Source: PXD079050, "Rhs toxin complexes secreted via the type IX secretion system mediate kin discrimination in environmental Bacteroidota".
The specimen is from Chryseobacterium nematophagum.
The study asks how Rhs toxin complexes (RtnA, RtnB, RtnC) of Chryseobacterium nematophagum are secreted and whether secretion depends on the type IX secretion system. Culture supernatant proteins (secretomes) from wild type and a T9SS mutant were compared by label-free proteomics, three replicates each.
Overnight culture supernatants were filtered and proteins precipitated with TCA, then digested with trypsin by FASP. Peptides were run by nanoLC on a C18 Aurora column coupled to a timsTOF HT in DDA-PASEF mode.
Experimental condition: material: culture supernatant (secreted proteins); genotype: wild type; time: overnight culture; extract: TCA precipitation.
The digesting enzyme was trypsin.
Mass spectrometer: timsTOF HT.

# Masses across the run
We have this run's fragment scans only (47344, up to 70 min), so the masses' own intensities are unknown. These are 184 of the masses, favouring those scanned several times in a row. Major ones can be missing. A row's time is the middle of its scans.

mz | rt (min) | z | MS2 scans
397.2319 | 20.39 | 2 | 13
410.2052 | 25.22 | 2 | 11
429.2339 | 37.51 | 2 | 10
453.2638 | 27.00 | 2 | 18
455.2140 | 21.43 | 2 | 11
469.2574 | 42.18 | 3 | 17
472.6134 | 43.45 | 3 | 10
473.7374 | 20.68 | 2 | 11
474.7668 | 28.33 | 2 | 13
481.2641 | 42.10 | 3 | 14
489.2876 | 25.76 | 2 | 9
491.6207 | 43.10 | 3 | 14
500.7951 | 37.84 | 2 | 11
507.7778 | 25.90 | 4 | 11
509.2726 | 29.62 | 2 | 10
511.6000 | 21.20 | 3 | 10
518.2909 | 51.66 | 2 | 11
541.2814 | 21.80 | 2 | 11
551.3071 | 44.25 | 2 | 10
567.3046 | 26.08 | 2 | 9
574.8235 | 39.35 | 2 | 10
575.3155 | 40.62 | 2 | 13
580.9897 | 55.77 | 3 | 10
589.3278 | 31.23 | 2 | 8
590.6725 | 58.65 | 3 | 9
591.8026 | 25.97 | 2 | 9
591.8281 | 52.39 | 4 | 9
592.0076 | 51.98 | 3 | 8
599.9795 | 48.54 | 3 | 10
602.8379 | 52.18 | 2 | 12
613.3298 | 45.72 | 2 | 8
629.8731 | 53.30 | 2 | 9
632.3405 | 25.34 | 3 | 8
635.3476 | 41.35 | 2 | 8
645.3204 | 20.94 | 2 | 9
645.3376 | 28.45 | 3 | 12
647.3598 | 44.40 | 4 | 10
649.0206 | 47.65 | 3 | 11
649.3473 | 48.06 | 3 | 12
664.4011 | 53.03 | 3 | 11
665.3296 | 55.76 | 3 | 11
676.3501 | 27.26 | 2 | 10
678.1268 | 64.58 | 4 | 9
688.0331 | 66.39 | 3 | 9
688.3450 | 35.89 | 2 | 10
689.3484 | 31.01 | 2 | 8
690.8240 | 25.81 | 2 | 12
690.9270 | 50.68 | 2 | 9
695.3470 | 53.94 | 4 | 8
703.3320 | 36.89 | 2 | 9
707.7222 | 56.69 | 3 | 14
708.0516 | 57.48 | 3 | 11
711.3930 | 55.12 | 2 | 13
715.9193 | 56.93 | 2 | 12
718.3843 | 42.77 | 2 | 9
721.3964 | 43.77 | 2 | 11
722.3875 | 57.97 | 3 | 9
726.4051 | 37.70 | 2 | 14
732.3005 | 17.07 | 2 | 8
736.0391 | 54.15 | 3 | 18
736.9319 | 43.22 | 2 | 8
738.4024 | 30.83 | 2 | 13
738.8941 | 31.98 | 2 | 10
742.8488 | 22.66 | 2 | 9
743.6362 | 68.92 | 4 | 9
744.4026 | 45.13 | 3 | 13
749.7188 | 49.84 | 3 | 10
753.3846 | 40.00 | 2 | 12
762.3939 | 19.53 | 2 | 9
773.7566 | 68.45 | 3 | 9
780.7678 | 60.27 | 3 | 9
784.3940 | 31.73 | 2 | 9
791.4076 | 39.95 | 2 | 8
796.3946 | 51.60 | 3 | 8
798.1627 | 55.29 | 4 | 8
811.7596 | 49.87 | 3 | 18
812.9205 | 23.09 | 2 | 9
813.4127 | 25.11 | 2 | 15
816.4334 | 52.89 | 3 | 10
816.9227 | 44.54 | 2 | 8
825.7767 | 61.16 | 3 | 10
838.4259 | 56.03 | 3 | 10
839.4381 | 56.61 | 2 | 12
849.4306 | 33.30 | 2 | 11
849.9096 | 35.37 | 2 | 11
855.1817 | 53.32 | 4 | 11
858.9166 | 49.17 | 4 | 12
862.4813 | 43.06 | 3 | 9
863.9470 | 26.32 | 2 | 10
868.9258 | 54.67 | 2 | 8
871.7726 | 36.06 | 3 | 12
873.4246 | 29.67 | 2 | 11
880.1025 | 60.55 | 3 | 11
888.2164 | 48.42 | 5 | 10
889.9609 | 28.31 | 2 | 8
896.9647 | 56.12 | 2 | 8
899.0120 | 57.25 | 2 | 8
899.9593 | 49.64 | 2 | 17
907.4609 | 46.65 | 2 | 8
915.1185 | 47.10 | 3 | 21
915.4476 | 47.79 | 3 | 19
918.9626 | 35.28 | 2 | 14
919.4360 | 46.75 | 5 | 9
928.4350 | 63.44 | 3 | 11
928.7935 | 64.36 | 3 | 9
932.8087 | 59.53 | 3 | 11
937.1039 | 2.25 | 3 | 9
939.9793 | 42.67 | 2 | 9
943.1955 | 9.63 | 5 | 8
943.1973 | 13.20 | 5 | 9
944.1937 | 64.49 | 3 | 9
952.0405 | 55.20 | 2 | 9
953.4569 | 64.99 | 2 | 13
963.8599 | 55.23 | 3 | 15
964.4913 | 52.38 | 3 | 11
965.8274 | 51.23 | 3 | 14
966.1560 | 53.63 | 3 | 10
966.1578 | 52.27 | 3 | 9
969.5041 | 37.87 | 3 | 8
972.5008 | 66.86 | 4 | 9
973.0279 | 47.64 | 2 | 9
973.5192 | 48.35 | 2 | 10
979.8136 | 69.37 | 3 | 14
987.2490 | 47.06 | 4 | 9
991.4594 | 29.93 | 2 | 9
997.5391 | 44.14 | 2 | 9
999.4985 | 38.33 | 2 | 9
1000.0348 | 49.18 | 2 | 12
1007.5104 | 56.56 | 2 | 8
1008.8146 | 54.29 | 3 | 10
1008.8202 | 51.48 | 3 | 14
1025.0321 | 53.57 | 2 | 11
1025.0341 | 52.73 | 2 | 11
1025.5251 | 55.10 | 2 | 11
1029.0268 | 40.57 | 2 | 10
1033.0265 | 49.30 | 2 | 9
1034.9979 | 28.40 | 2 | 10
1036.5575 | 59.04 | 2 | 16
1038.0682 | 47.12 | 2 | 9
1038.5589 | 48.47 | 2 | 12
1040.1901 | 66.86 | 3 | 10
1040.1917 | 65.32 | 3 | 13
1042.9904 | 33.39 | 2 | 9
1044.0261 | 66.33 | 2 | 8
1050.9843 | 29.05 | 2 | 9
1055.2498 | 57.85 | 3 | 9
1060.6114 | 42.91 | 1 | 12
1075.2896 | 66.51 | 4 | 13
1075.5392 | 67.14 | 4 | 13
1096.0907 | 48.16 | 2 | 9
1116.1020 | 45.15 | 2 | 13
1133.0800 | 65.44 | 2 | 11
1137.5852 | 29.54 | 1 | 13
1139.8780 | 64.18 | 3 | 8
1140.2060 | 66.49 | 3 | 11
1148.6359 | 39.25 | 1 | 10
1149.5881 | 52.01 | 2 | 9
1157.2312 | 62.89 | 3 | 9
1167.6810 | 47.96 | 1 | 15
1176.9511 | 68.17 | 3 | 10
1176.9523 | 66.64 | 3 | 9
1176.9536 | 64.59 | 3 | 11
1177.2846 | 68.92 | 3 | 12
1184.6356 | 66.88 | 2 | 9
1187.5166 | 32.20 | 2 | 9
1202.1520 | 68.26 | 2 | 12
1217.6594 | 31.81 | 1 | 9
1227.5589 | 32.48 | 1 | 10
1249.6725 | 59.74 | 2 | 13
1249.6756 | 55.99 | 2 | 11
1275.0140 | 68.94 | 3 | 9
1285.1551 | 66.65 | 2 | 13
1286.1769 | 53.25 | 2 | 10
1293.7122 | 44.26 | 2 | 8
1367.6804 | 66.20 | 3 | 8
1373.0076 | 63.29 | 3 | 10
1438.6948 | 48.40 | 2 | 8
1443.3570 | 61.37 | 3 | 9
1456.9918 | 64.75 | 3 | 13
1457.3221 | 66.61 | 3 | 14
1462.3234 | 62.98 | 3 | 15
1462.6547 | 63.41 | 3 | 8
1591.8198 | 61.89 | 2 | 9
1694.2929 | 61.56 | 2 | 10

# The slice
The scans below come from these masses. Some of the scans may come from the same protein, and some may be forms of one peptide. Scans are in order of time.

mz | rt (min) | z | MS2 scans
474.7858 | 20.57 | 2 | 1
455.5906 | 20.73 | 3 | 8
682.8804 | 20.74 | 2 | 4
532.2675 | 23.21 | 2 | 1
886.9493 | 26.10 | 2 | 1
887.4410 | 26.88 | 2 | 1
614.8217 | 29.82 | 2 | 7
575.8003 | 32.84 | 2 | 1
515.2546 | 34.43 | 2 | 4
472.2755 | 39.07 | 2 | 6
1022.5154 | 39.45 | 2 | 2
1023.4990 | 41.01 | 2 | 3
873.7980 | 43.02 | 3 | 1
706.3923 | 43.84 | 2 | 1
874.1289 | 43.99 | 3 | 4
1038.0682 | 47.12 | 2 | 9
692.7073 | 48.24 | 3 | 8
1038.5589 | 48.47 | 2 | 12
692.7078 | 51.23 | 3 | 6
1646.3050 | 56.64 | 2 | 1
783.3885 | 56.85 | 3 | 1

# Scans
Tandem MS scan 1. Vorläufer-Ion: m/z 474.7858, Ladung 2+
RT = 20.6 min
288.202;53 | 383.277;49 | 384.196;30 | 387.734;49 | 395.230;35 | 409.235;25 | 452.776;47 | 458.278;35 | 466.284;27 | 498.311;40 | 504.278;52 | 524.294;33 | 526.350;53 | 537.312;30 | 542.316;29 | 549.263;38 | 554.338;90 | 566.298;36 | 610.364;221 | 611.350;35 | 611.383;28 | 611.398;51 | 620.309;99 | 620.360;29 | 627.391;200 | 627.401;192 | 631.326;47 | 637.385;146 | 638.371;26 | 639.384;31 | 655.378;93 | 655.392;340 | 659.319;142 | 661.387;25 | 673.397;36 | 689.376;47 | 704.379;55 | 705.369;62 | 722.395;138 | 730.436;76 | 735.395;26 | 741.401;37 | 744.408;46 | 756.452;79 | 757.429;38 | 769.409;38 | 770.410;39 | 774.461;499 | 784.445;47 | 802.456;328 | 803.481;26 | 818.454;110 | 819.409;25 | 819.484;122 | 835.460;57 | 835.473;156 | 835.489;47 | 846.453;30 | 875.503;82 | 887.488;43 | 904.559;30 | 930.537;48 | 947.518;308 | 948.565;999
Candidate: LLRNGTFK
Estimated confidence: 99%
Protein: T9SS C-terminal target domain-containing protein (D1632_16740, A0A3M7L8S5)
Ion assignments: 383.277 b3; 395.230 y3; 409.235 y7-H2O++; 526.350 a5; 537.312 b5-NH3; 549.263 y5-NH3; 554.338 b5; 566.298 y5; 627.391 a6; 637.385 b6-H2O; 638.371 b6-NH3; 655.392 b6; 704.379 y6-H2O; 705.369 y6-NH3; 722.395 y6; 774.461 a7; 784.445 b7-H2O; 802.456 b7; 818.454 y7-NH3; 835.473 y7; 948.565 p

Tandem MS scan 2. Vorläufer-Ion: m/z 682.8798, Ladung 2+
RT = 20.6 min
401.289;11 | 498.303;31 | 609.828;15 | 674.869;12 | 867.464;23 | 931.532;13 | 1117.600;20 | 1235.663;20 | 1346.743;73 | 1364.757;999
Candidate: LLRN[+0.9840]GTFKGETK
Estimated confidence: 90%
Protein: T9SS C-terminal target domain-containing protein (D1632_16740, A0A3M7L8S5)
Ion assignments: 498.303 b4; 609.828 b11++; 867.464 y8; 931.532 b8; 1117.600 b10; 1364.757 p

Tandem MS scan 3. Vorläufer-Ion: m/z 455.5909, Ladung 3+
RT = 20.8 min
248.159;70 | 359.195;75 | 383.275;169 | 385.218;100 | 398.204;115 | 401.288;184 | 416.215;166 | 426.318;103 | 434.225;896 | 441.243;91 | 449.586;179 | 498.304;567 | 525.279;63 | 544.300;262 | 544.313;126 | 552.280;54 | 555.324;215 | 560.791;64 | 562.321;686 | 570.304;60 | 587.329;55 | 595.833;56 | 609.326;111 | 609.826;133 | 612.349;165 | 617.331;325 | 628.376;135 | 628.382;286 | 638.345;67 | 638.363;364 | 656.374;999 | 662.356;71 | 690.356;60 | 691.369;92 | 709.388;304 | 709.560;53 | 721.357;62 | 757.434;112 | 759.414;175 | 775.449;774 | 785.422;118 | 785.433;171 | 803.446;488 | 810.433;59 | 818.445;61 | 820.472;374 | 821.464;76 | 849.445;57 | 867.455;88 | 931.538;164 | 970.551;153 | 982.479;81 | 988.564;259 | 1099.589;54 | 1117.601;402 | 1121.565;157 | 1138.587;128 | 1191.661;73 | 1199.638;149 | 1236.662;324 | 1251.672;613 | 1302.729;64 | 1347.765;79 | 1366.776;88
The same neutral mass as scan 2, in a different charge state and at about the same time. The peaks in common include scan 2's b4, b8, b10, b11++ and y8.
Candidate: LLRN[+0.9840]GTFKGETK
Estimated confidence: 99%
Protein: T9SS C-terminal target domain-containing protein (D1632_16740, A0A3M7L8S5)
Ion assignments: 248.159 y2; 359.195 y3-H2O; 383.275 b3; 385.218 int. LRN[+0.9840]; 416.215 y4-H2O; 434.225 y4; 449.586 p-H2O+++; 498.304 b4; 544.313 y5-H2O; 555.324 b5; 560.791 y10-H2O++; 562.321 y5; 609.826 b11++; 617.331 y11-H2O++; 628.376 a6; 638.363 b6-H2O; 656.374 b6; 691.369 y6-H2O; 709.388 y6; 775.449 a7; 785.433 b7-H2O; 803.446 b7; 810.433 y7; 849.445 y8-H2O; 867.455 y8; 931.538 b8; 970.551 b9-H2O; 982.479 y9; 988.564 b9; 1099.589 b10-H2O; 1117.601 b10; 1121.565 y10-NH3; 1138.587 y10; 1251.672 y11

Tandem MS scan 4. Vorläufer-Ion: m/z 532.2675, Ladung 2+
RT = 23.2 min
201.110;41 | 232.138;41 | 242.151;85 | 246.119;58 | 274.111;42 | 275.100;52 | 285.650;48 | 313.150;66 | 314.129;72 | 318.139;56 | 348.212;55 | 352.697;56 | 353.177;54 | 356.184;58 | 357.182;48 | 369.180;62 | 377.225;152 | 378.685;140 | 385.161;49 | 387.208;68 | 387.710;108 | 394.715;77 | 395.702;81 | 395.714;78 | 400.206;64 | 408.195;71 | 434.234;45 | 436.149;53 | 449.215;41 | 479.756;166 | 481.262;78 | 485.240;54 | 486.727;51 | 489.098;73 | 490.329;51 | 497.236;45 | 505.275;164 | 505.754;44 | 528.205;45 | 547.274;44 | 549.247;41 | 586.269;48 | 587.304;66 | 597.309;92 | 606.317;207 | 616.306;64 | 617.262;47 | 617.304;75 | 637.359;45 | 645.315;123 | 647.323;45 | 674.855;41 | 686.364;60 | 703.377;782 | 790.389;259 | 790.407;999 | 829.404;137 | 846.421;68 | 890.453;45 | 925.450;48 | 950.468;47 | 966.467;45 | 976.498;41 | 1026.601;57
Candidate: SWSPTASATR
Estimated confidence: 99%
Protein: T9SS C-terminal target domain-containing protein (D1632_16740, A0A3M7L8S5)
Ion assignments: 246.119 a2; 395.702 y8++; 434.234 y4; 505.275 y5; 606.317 y6; 703.377 y7; 790.407 y8; 976.498 y9

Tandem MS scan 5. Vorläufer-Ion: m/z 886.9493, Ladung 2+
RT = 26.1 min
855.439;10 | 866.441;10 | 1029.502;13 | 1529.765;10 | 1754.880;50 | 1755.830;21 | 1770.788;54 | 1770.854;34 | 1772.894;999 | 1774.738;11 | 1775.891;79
Candidate: NSSQKAKYTLFDASGR
Estimated confidence: 60%
Protein: T9SS C-terminal target domain-containing protein (D1632_16740, A0A3M7L8S5), if the peptide is right
Ion assignments: 866.441 y8; 1029.502 y9; 1772.894 p

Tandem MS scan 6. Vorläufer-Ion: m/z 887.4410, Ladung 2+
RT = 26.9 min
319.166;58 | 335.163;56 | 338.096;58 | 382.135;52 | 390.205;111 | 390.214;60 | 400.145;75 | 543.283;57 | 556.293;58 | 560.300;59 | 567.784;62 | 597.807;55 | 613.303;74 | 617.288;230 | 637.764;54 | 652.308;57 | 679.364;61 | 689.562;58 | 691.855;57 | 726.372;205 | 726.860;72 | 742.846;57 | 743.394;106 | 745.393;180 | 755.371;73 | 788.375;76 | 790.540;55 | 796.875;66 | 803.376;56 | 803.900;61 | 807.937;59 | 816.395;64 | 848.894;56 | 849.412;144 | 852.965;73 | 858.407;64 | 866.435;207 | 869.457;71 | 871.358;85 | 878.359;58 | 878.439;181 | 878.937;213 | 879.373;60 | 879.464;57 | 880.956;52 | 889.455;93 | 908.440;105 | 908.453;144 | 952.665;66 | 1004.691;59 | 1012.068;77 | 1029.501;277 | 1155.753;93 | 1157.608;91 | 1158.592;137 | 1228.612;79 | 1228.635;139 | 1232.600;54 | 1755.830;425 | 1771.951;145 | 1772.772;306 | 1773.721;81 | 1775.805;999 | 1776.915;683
Candidate: NSSQ[+0.9840]KAKYTLFDASGR
Estimated confidence: 80%
Alternatives: N[+0.9840]SSQKAKYTLFDASGR (10%)
Protein: T9SS C-terminal target domain-containing protein (D1632_16740, A0A3M7L8S5)
Ion assignments, taking the likeliest candidate: 319.166 y3; 390.205 y4; 400.145 b4-H2O; 617.288 b6; 652.308 y6; 743.394 y13++; 745.393 b7; 849.412 y8-NH3; 866.435 y8; 878.439 p-H2O++; 878.937 p-NH3++; 908.453 b8; 1029.501 y9; 1157.608 y10; 1228.635 y11

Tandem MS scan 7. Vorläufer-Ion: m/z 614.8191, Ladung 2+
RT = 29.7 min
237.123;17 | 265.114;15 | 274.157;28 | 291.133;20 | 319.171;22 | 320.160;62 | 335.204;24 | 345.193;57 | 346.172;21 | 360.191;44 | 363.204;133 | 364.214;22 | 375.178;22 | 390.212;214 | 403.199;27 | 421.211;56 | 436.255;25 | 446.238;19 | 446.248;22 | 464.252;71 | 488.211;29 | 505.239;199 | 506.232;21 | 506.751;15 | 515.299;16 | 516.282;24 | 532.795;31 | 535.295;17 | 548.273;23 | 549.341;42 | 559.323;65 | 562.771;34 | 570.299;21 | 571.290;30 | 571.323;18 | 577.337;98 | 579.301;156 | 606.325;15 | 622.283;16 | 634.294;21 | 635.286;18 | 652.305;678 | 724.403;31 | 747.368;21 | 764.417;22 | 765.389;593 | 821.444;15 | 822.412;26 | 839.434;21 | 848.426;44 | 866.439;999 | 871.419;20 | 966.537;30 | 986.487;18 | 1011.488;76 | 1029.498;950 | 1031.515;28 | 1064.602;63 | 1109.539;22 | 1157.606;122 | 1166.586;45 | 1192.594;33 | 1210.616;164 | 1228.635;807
Candidate: AKYTLFDASGR
Estimated confidence: 99%
Protein: T9SS C-terminal target domain-containing protein (D1632_16740, A0A3M7L8S5)
Ion assignments: 319.171 y3; 335.204 a3; 345.193 b3-H2O; 346.172 b3-NH3; 363.204 b3; 390.212 y4; 436.255 a4; 446.238 b4-H2O; 464.252 b4; 488.211 y5-NH3; 505.239 y5; 549.341 a5; 559.323 b5-H2O; 570.299 y10-H2O++; 577.337 b5; 579.301 y10++; 634.294 y6-H2O; 635.286 y6-NH3; 652.305 y6; 724.403 b6; 765.389 y7; 822.412 b7-NH3; 839.434 b7; 848.426 y8-H2O; 866.439 y8; 1011.488 y9-H2O; 1029.498 y9; 1157.606 y10; 1228.635 p

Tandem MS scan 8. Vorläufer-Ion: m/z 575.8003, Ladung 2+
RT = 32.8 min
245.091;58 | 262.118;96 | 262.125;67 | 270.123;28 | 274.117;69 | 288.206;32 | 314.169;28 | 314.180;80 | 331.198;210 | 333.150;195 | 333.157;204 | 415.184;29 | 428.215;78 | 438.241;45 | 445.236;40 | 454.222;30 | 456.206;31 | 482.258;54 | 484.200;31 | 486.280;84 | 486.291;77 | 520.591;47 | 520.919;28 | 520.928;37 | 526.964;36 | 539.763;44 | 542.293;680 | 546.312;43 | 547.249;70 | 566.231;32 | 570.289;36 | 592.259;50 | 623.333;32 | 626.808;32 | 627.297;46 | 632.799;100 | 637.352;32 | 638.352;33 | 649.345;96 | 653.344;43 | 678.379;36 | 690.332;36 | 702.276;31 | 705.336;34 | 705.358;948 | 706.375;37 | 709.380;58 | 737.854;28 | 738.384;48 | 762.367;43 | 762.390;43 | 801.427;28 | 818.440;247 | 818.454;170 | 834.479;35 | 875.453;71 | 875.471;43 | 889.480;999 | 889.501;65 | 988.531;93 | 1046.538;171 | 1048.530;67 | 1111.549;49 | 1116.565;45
Candidate: NFAIYPNPSK
Estimated confidence: 99%
Protein: T9SS C-terminal target domain-containing protein (D1632_16740, A0A3M7L8S5)
Ion assignments: 245.091 b2-NH3; 262.118 b2; 314.169 y3-NH3; 331.198 y3; 333.157 b3; 428.215 y4-NH3; 445.236 y4; 542.293 y5; 705.358 y6; 818.440 y7; 889.480 y8

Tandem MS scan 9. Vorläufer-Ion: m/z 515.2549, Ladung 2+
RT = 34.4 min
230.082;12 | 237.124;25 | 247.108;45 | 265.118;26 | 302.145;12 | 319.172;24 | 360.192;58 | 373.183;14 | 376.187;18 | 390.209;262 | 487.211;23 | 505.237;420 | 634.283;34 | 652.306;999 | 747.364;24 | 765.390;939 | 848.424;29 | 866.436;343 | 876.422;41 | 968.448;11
Against scan 7, the neutral mass is about 199.13 Da lighter. The peaks in common include scan 7's y3, y4, y5, y6, y7 and y8. Moved by the same mass: that scan's b4 to 265.118 (b2 here).
Candidate: YTLFDASGR
Estimated confidence: 99%
Protein: T9SS C-terminal target domain-containing protein (D1632_16740, A0A3M7L8S5)
Ion assignments: 237.124 a2; 247.108 b2-H2O; 265.118 b2; 302.145 y3-NH3; 319.172 y3; 360.192 b3-H2O; 373.183 y4-NH3; 376.187 int. LFD; 390.209 y4; 505.237 y5; 652.306 y6; 765.390 y7; 848.424 y8-H2O; 866.436 y8

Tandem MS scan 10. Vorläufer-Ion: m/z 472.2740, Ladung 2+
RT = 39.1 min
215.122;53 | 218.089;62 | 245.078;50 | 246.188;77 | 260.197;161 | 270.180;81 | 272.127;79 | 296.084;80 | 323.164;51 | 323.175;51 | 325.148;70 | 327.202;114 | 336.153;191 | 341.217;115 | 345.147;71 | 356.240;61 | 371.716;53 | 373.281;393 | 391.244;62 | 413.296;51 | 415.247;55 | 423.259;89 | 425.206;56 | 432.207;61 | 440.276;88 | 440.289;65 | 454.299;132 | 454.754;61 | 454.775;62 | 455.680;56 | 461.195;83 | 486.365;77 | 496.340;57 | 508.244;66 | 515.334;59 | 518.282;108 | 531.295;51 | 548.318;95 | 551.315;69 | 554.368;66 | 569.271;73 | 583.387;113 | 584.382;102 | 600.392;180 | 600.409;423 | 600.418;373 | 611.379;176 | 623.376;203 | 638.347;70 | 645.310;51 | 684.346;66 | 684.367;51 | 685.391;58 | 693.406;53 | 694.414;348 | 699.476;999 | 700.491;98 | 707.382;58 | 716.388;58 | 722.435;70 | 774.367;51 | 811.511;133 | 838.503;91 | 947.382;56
Candidate: DEVNILLK
Estimated confidence: 99%
Protein: T9SS C-terminal target domain-containing protein (D1632_16740, A0A3M7L8S5)
Ion assignments: 245.078 b2; 260.197 y2; 327.202 int. VNI; 341.217 int. NIL; 373.281 y3; 440.289 int. VNIL; 454.299 int. NILL; 486.365 y4; 583.387 y5-NH3; 600.409 y5; 699.476 y6

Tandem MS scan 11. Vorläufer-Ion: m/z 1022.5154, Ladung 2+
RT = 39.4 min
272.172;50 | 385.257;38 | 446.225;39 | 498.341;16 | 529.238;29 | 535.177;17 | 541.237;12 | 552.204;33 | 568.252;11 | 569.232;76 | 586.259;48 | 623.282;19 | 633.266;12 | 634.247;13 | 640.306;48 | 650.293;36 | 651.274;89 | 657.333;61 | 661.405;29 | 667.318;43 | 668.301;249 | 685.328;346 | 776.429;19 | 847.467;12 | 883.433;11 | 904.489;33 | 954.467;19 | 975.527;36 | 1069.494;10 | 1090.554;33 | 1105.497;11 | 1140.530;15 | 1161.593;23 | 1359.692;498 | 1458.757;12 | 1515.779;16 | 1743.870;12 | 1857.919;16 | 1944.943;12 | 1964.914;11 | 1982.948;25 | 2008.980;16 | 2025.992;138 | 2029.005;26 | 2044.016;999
Candidate: VSNNNGVPTADAGADYIIPR
Estimated confidence: 99%
Protein: T9SS C-terminal target domain-containing protein (D1632_16740, A0A3M7L8S5)
Ion assignments: 272.172 y2; 385.257 y3; 498.341 y4; 529.238 b5; 568.252 b6-H2O; 569.232 b6-NH3; 586.259 b6; 657.333 a7; 661.405 y5; 667.318 b7-H2O; 668.301 b7-NH3; 685.328 b7; 776.429 y6; 847.467 y7; 883.433 b9; 904.489 y8; 954.467 b10; 975.527 y9; 1069.494 b11; 1090.554 y10; 1140.530 b12; 1161.593 y11; 1359.692 y13; 1458.757 y14; 1515.779 y15; 1743.870 y17; 1857.919 y18; 1944.943 y19; 2044.016 p

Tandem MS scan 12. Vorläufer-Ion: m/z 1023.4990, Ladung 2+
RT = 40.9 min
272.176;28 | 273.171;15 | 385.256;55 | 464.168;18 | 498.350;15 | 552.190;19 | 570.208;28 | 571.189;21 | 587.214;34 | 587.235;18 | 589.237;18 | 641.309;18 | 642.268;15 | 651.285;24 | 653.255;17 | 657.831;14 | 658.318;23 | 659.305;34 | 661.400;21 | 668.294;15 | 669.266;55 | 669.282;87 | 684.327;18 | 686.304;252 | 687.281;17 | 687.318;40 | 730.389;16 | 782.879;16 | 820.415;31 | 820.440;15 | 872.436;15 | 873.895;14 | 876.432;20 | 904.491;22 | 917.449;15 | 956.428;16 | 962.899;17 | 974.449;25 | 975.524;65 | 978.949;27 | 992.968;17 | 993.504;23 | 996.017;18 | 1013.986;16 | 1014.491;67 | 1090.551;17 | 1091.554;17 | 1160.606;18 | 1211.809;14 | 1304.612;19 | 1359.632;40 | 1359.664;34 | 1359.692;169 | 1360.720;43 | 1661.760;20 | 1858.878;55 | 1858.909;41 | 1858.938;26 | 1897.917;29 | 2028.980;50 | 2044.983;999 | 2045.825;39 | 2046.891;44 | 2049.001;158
Candidate: VSN[+0.9840]NNGVPTADAGADYIIPR isolated at M+1
Estimated confidence: 50%
Alternatives: VSNNN[+0.9840]GVPTADAGADYIIPR isolated at M+1 (30%)
Protein: T9SS C-terminal target domain-containing protein (D1632_16740, A0A3M7L8S5), if the peptide is right
Ion assignments, taking the likeliest candidate: 272.176 y2; 385.256 y3; 570.208 b6-NH3; 587.235 b6; 658.318 a7; 661.400 y5; 668.294 b7-H2O; 669.282 b7-NH3; 686.304 b7; 872.436 y17++; 904.491 y8; 975.524 y9; 1013.986 p-H2O++; 1014.491 p-NH3++; 1090.551 y10; 1091.554 y10 13C; 1359.692 y13; 1858.878 y18; 2044.983 p

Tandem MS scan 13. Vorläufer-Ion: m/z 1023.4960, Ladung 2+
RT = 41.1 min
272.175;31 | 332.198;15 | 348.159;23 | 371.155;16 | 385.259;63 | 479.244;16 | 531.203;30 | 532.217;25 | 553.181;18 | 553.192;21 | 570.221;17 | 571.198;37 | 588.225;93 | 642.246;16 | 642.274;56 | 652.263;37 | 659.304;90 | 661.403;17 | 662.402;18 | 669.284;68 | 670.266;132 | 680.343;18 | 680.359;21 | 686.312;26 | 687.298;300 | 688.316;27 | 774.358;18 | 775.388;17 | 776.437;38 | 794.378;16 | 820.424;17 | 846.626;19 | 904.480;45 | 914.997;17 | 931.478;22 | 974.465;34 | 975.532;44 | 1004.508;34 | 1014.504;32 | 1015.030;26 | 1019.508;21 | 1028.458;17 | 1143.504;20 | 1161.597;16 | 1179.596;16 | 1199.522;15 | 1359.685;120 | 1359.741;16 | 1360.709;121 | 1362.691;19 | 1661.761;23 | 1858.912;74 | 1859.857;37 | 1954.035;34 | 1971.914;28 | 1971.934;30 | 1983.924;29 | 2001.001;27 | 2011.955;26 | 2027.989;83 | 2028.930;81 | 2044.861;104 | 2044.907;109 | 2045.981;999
Candidate: VSNN[+0.9840]N[+0.9840]GVPTADAGADYIIPR
Estimated confidence: 40%
Alternatives: VSN[+0.9840]NN[+0.9840]GVPTADAGADYIIPR (40%); VSN[+0.9840]N[+0.9840]NGVPTADAGADYIIPR (20%)
Protein: T9SS C-terminal target domain-containing protein (D1632_16740, A0A3M7L8S5)
Ion assignments, taking the likeliest candidate: 272.175 y2; 385.259 y3; 531.203 b5; 570.221 b6-H2O; 571.198 b6-NH3; 588.225 b6; 659.304 a7; 661.403 y5; 669.284 b7-H2O; 670.266 b7-NH3; 680.343 y13++; 687.298 b7; 776.437 y6; 904.480 y8; 975.532 y9; 1014.504 p-H2O++; 1161.597 y11; 1199.522 b13; 1359.685 y13; 1661.761 b17; 1859.857 y18; 2045.981 p

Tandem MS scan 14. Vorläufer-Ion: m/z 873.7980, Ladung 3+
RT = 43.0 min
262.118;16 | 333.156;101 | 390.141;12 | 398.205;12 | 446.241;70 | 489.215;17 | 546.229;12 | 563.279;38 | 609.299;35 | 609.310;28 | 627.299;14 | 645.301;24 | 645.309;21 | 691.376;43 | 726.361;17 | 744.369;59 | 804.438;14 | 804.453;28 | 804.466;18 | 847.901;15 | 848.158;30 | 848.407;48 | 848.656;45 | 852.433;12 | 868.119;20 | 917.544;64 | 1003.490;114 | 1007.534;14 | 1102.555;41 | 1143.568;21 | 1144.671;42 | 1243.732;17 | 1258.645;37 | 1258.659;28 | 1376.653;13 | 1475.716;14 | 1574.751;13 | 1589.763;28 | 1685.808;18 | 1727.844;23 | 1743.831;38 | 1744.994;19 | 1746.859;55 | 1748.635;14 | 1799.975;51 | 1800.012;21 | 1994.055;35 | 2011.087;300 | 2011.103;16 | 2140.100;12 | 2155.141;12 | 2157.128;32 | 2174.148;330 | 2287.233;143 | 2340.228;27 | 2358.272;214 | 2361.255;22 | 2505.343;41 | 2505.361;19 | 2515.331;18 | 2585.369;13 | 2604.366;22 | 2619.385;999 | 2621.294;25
Against scan 8, this peptide measures about 1468.79 Da heavier. The peaks in common include scan 8's b2 and b3. Shifted by that mass: that scan's y3 to 1799.975 (y16 here), y5 to 2011.087 (y18 here), y6 to 2174.148 (y19 here), y7 to 2287.233 (y20 here), y8 to 2358.272 (y21 here).
Candidate: NFAIYPNPSKDEVNILLKNSSQK
Estimated confidence: 99%
Protein: T9SS C-terminal target domain-containing protein (D1632_16740, A0A3M7L8S5)
Ion assignments: 262.118 b2; 333.156 b3; 446.241 b4; 563.279 y5; 609.299 b5; 691.376 y6; 804.453 y7; 868.119 p-NH3+++; 917.544 y8; 1144.671 y10; 1243.732 y11; 1376.653 b12; 1475.716 b13; 1589.763 b14; 1685.808 b15-NH3; 1799.975 y16; 1994.055 y18-NH3; 2011.087 y18; 2157.128 y19-NH3; 2174.148 y19; 2287.233 y20; 2358.272 y21; 2505.343 y22; 2619.385 p

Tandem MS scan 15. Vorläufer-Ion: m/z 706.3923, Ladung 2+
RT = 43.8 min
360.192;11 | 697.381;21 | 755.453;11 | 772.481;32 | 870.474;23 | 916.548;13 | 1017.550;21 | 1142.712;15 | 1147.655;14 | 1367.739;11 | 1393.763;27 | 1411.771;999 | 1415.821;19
Candidate: YTLFDASGRLLR
Estimated confidence: 60%
Protein: T9SS C-terminal target domain-containing protein (D1632_16740, A0A3M7L8S5), if the peptide is right
Ion assignments: 360.192 b3-H2O; 697.381 p-H2O++; 755.453 y7-NH3; 772.481 y7; 870.474 y8-NH3; 1017.550 y9-NH3; 1147.655 y10; 1411.771 p

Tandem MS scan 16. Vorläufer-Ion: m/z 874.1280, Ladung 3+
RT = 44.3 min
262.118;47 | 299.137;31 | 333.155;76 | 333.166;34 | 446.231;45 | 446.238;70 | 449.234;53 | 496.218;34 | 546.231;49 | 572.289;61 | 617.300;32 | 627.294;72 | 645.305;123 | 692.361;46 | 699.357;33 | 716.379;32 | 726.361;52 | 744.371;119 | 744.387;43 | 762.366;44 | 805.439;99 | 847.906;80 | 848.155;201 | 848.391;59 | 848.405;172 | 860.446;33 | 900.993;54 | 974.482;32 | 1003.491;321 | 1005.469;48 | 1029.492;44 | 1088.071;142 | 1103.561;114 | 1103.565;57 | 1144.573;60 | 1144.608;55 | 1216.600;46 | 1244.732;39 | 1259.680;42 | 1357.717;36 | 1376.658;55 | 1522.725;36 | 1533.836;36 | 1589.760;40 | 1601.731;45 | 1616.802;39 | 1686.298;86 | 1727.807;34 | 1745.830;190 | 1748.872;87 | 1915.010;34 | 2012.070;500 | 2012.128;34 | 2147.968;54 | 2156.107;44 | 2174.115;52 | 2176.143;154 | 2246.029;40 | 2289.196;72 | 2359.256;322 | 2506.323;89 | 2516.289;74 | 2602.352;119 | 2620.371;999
Against scan 14, this peptide measures about 0.99 Da heavier. Recurring here: that scan's b2, b3, b4, b12 and b14. Shifted by that mass: that scan's y6 to 692.361, y7 to 805.439, y11 to 1244.732, y18 to 2012.070, y21 to 2359.256.
Candidate: NFAIYPNPSKDEVNILLKN[+0.9840]SSQK
Estimated confidence: 90%
Alternatives: NFAIYPNPSKDEVNILLKNSSQ[+0.9840]K (10%)
Protein: T9SS C-terminal target domain-containing protein (D1632_16740, A0A3M7L8S5)
Ion assignments, taking the likeliest candidate: 262.118 b2; 299.137 int. NPS; 333.155 b3; 446.238 b4; 449.234 y4; 692.361 y6; 805.439 y7; 900.993 y16++; 1088.071 y19++; 1144.608 y20++; 1244.732 y11; 1376.658 b12; 1589.760 b14; 1915.010 y17; 2012.070 y18; 2359.256 y21; 2506.323 y22; 2620.371 p

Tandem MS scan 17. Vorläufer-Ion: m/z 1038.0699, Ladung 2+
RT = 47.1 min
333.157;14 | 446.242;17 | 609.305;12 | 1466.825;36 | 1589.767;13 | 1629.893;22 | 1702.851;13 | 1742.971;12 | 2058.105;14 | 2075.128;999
Compared with scan 14, this peptide measures about 544.25 Da lighter. Recurring here: that scan's b3, b4, b5 and b14. Shifted by that mass: that scan's y18 to 1466.825 (y13 here), y19 to 1629.893 (y14 here), y20 to 1742.971 (y15 here).
Candidate: NFAIYPNPSKDEVNILLK
Estimated confidence: 90%
Protein: T9SS C-terminal target domain-containing protein (D1632_16740, A0A3M7L8S5)
Ion assignments: 333.157 b3; 446.242 b4; 609.305 b5; 1466.825 y13; 1589.767 b14; 1629.893 y14; 1702.851 b15; 1742.971 y15; 2075.128 p

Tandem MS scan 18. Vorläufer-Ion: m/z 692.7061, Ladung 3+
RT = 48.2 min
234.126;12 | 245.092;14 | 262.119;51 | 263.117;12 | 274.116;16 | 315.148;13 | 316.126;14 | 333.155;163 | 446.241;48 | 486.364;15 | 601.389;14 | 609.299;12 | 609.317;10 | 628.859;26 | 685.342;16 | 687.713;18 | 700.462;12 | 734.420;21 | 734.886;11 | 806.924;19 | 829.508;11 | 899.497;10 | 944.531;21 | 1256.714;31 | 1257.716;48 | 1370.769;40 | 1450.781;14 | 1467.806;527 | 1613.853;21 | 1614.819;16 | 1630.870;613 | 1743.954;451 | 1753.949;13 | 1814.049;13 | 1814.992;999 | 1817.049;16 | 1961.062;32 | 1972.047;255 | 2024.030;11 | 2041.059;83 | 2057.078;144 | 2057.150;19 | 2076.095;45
Against scan 17, the neutral mass is about 0.97 Da heavier. Shared peaks include that scan's b3, b4 and b5. Shifted by that mass: scan 17's y13 to 1467.806, y14 to 1630.870, y15 to 1743.954.
Candidate: NFAIYPNPSKDEVN[+0.9840]ILLK
Estimated confidence: 99%
Protein: T9SS C-terminal target domain-containing protein (D1632_16740, A0A3M7L8S5)
Ion assignments: 234.126 a2; 245.092 b2-NH3; 262.119 b2; 315.148 b3-H2O; 316.126 b3-NH3; 333.155 b3; 446.241 b4; 486.364 y4; 601.389 y5; 609.299 b5; 628.859 y11++; 700.462 y6; 806.924 y14-H2O++; 829.508 y7; 899.497 y16-NH3++; 944.531 y8; 1256.714 y11; 1370.769 y12; 1450.781 y13-NH3; 1467.806 y13; 1613.853 y14-NH3; 1630.870 y14; 1743.954 y15; 1814.992 y16; 2076.095 p

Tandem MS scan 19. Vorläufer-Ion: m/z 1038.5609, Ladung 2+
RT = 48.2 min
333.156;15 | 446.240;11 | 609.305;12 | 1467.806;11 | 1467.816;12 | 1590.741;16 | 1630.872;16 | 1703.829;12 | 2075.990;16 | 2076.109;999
Same neutral mass as scan 18, in a different charge state and at about the same time. Shared peaks include scan 18's b3, b4, b5, y13 and y14.
Candidate: NFAIYPNPSKDEVN[+0.9840]ILLK
Estimated confidence: 70%
Alternatives: NFAIYPN[+0.9840]PSKDEVNILLK (10%)
Protein: T9SS C-terminal target domain-containing protein (D1632_16740, A0A3M7L8S5)
Ion assignments, taking the likeliest candidate: 333.156 b3; 446.240 b4; 609.305 b5; 1467.806 y13; 1590.741 b14; 1630.872 y14; 1703.829 b15; 2076.109 p

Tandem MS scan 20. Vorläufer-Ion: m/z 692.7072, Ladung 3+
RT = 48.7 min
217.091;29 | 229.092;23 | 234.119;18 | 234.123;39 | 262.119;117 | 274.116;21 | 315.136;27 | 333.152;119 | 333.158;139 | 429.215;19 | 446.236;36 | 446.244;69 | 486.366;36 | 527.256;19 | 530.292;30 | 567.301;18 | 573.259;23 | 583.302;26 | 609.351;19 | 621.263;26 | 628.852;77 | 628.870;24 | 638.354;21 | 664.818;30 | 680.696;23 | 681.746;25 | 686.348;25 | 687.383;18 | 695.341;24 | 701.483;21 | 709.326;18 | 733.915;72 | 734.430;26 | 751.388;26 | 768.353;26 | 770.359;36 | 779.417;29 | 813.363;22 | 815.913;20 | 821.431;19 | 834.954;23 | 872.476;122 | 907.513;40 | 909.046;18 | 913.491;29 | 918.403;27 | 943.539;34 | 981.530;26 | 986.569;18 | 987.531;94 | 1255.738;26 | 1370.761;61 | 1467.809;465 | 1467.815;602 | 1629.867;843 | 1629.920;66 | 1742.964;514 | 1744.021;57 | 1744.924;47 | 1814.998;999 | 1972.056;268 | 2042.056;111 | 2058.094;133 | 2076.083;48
Same precursor as scan 18 and at about the same time. A modification may sit on another residue here, which would move the fragments between the two sites. The peaks in common include that scan's b2, b3, b4, y4, y12, y13 and y16.
Candidate: NFAIYPN[+0.9840]PSKDEVNILLK
Estimated confidence: 65%
Alternatives: NFAIYPNPSKDEVN[+0.9840]ILLK (25%)
Protein: T9SS C-terminal target domain-containing protein (D1632_16740, A0A3M7L8S5)
Ion assignments, taking the likeliest candidate: 234.123 a2; 262.119 b2; 333.158 b3; 429.215 b4-NH3; 446.236 b4; 486.366 y4; 872.476 y15++; 943.539 y8; 981.530 y17++; 1255.738 y11; 1370.761 y12; 1467.809 y13; 1814.998 y16

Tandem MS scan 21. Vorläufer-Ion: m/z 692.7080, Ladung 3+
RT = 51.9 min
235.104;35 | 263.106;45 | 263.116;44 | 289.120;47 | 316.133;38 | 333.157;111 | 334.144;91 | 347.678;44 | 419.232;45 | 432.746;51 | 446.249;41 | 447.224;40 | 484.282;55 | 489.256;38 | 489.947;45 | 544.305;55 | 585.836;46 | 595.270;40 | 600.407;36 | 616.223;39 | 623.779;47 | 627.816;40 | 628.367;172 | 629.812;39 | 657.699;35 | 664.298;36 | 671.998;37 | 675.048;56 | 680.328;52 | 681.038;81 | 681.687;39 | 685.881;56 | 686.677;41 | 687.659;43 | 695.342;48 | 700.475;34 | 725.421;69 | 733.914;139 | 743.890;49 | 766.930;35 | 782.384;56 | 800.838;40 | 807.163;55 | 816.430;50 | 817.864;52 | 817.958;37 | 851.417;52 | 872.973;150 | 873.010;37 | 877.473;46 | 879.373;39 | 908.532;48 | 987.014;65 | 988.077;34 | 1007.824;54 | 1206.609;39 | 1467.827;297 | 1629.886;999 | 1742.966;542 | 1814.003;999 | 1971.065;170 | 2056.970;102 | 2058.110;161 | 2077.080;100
Compared with scan 17, this peptide measures about 0.98 Da heavier. Shared peaks include that scan's y14 and y15. Shifted by that mass: scan 17's b4 to 447.224.
Candidate: N[+0.9840]FAIYPNPSKDEVNILLK
Estimated confidence: 65%
Protein: T9SS C-terminal target domain-containing protein (D1632_16740, A0A3M7L8S5), if the peptide is right
Ion assignments: 235.104 a2; 263.106 b2; 316.133 b3-H2O; 334.144 b3; 419.232 a4; 447.224 b4; 600.407 y5; 628.367 y11++; 733.914 y13++; 1629.886 y14; 1742.966 y15; 1814.003 y16

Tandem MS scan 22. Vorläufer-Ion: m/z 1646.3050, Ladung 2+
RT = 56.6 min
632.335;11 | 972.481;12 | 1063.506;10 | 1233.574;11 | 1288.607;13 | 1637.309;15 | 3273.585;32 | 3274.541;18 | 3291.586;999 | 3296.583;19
Candidate: DGGNSFTTVLAGSVPNNGSAVINFPNEDIASAR
Estimated confidence: 60%
Protein: T9SS C-terminal target domain-containing protein (D1632_16740, A0A3M7L8S5), if the peptide is right
Ion assignments: 632.335 y6; 972.481 y9; 1063.506 b11; 1233.574 y11; 1288.607 b14-H2O; 1637.309 p-H2O++; 3291.586 p

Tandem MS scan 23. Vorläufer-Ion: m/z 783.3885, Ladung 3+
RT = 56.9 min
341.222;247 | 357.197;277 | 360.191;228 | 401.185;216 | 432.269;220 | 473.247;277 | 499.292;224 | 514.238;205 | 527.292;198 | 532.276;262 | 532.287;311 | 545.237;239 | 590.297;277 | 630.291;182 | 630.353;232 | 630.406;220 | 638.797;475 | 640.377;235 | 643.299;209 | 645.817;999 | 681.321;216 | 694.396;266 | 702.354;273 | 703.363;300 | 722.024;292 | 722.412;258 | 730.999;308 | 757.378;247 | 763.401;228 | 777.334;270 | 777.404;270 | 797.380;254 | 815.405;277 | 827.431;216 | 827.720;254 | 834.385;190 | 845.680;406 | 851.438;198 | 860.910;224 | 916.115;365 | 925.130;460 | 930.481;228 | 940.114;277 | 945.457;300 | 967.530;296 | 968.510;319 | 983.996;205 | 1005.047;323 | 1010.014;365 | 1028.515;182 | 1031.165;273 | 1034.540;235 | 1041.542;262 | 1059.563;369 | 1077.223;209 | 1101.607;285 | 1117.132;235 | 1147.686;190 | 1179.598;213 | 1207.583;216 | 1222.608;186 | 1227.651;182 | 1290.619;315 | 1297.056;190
Candidate: MSSILANDLIPTWEM[+15.9949]TPSVAR
Estimated confidence: 90%
Protein: T9SS C-terminal target domain-containing protein (D1632_16740, A0A3M7L8S5)
Ion assignments: 401.185 b4-H2O; 532.276 b5; 630.353 y6; 645.817 y11++; 702.354 y12++; 777.404 y7; 945.457 b9; 1028.515 y9-CH4SO; 1041.542 b10-NH3; 1290.619 y11

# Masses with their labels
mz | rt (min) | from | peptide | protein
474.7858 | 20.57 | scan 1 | LLRNGTFK | T9SS C-terminal target domain-containing protein (A0A3M7L8S5)
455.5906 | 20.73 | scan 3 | LLRN[+0.9840]GTFKGETK | T9SS C-terminal target domain-containing protein (A0A3M7L8S5)
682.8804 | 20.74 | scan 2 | LLRN[+0.9840]GTFKGETK | T9SS C-terminal target domain-containing protein (A0A3M7L8S5)
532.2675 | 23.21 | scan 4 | SWSPTASATR | T9SS C-terminal target domain-containing protein (A0A3M7L8S5)
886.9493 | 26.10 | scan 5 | NSSQKAKYTLFDASGR (uncertain) | T9SS C-terminal target domain-containing protein (A0A3M7L8S5), if the peptide is right
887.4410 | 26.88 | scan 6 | NSSQ[+0.9840]KAKYTLFDASGR (site uncertain) | T9SS C-terminal target domain-containing protein (A0A3M7L8S5)
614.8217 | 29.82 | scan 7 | AKYTLFDASGR | T9SS C-terminal target domain-containing protein (A0A3M7L8S5)
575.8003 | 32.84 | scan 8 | NFAIYPNPSK | T9SS C-terminal target domain-containing protein (A0A3M7L8S5)
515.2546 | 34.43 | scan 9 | YTLFDASGR | T9SS C-terminal target domain-containing protein (A0A3M7L8S5)
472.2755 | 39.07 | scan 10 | DEVNILLK | T9SS C-terminal target domain-containing protein (A0A3M7L8S5)
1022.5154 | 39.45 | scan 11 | VSNNNGVPTADAGADYIIPR | T9SS C-terminal target domain-containing protein (A0A3M7L8S5)
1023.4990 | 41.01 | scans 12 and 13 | VSN[+0.9840]NNGVPTADAGADYIIPR isolated at M+1 (uncertain) | T9SS C-terminal target domain-containing protein (A0A3M7L8S5), if the peptide is right
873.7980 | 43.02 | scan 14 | NFAIYPNPSKDEVNILLKNSSQK | T9SS C-terminal target domain-containing protein (A0A3M7L8S5)
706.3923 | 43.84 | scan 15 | YTLFDASGRLLR (uncertain) | T9SS C-terminal target domain-containing protein (A0A3M7L8S5), if the peptide is right
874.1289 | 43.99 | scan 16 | NFAIYPNPSKDEVNILLKN[+0.9840]SSQK (site uncertain) | T9SS C-terminal target domain-containing protein (A0A3M7L8S5)
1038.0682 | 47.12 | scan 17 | NFAIYPNPSKDEVNILLK | T9SS C-terminal target domain-containing protein (A0A3M7L8S5)
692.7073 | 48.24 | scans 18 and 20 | NFAIYPNPSKDEVN[+0.9840]ILLK | T9SS C-terminal target domain-containing protein (A0A3M7L8S5)
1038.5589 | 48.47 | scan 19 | NFAIYPNPSKDEVN[+0.9840]ILLK (site uncertain) | T9SS C-terminal target domain-containing protein (A0A3M7L8S5)
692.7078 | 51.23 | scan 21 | N[+0.9840]FAIYPNPSKDEVNILLK (uncertain) | T9SS C-terminal target domain-containing protein (A0A3M7L8S5), if the peptide is right
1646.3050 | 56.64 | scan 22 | DGGNSFTTVLAGSVPNNGSAVINFPNEDIASAR (uncertain) | T9SS C-terminal target domain-containing protein (A0A3M7L8S5), if the peptide is right
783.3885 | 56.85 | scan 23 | MSSILANDLIPTWEM[+15.9949]TPSVAR | T9SS C-terminal target domain-containing protein (A0A3M7L8S5)

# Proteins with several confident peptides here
- Scans 1, 2, 3, 4, 6, 7, 8, 9, 10, 11, 13, 14, 16, 17, 18, 19, 20 and 23: 12 peptides of T9SS C-terminal target domain-containing protein (D1632_16740, A0A3M7L8S5). These scans cover residues 416-435, 481-490, 495-515 and 656-701 of its 732 residues. Scans 5, 12, 15, 21 and 22 may belong here too.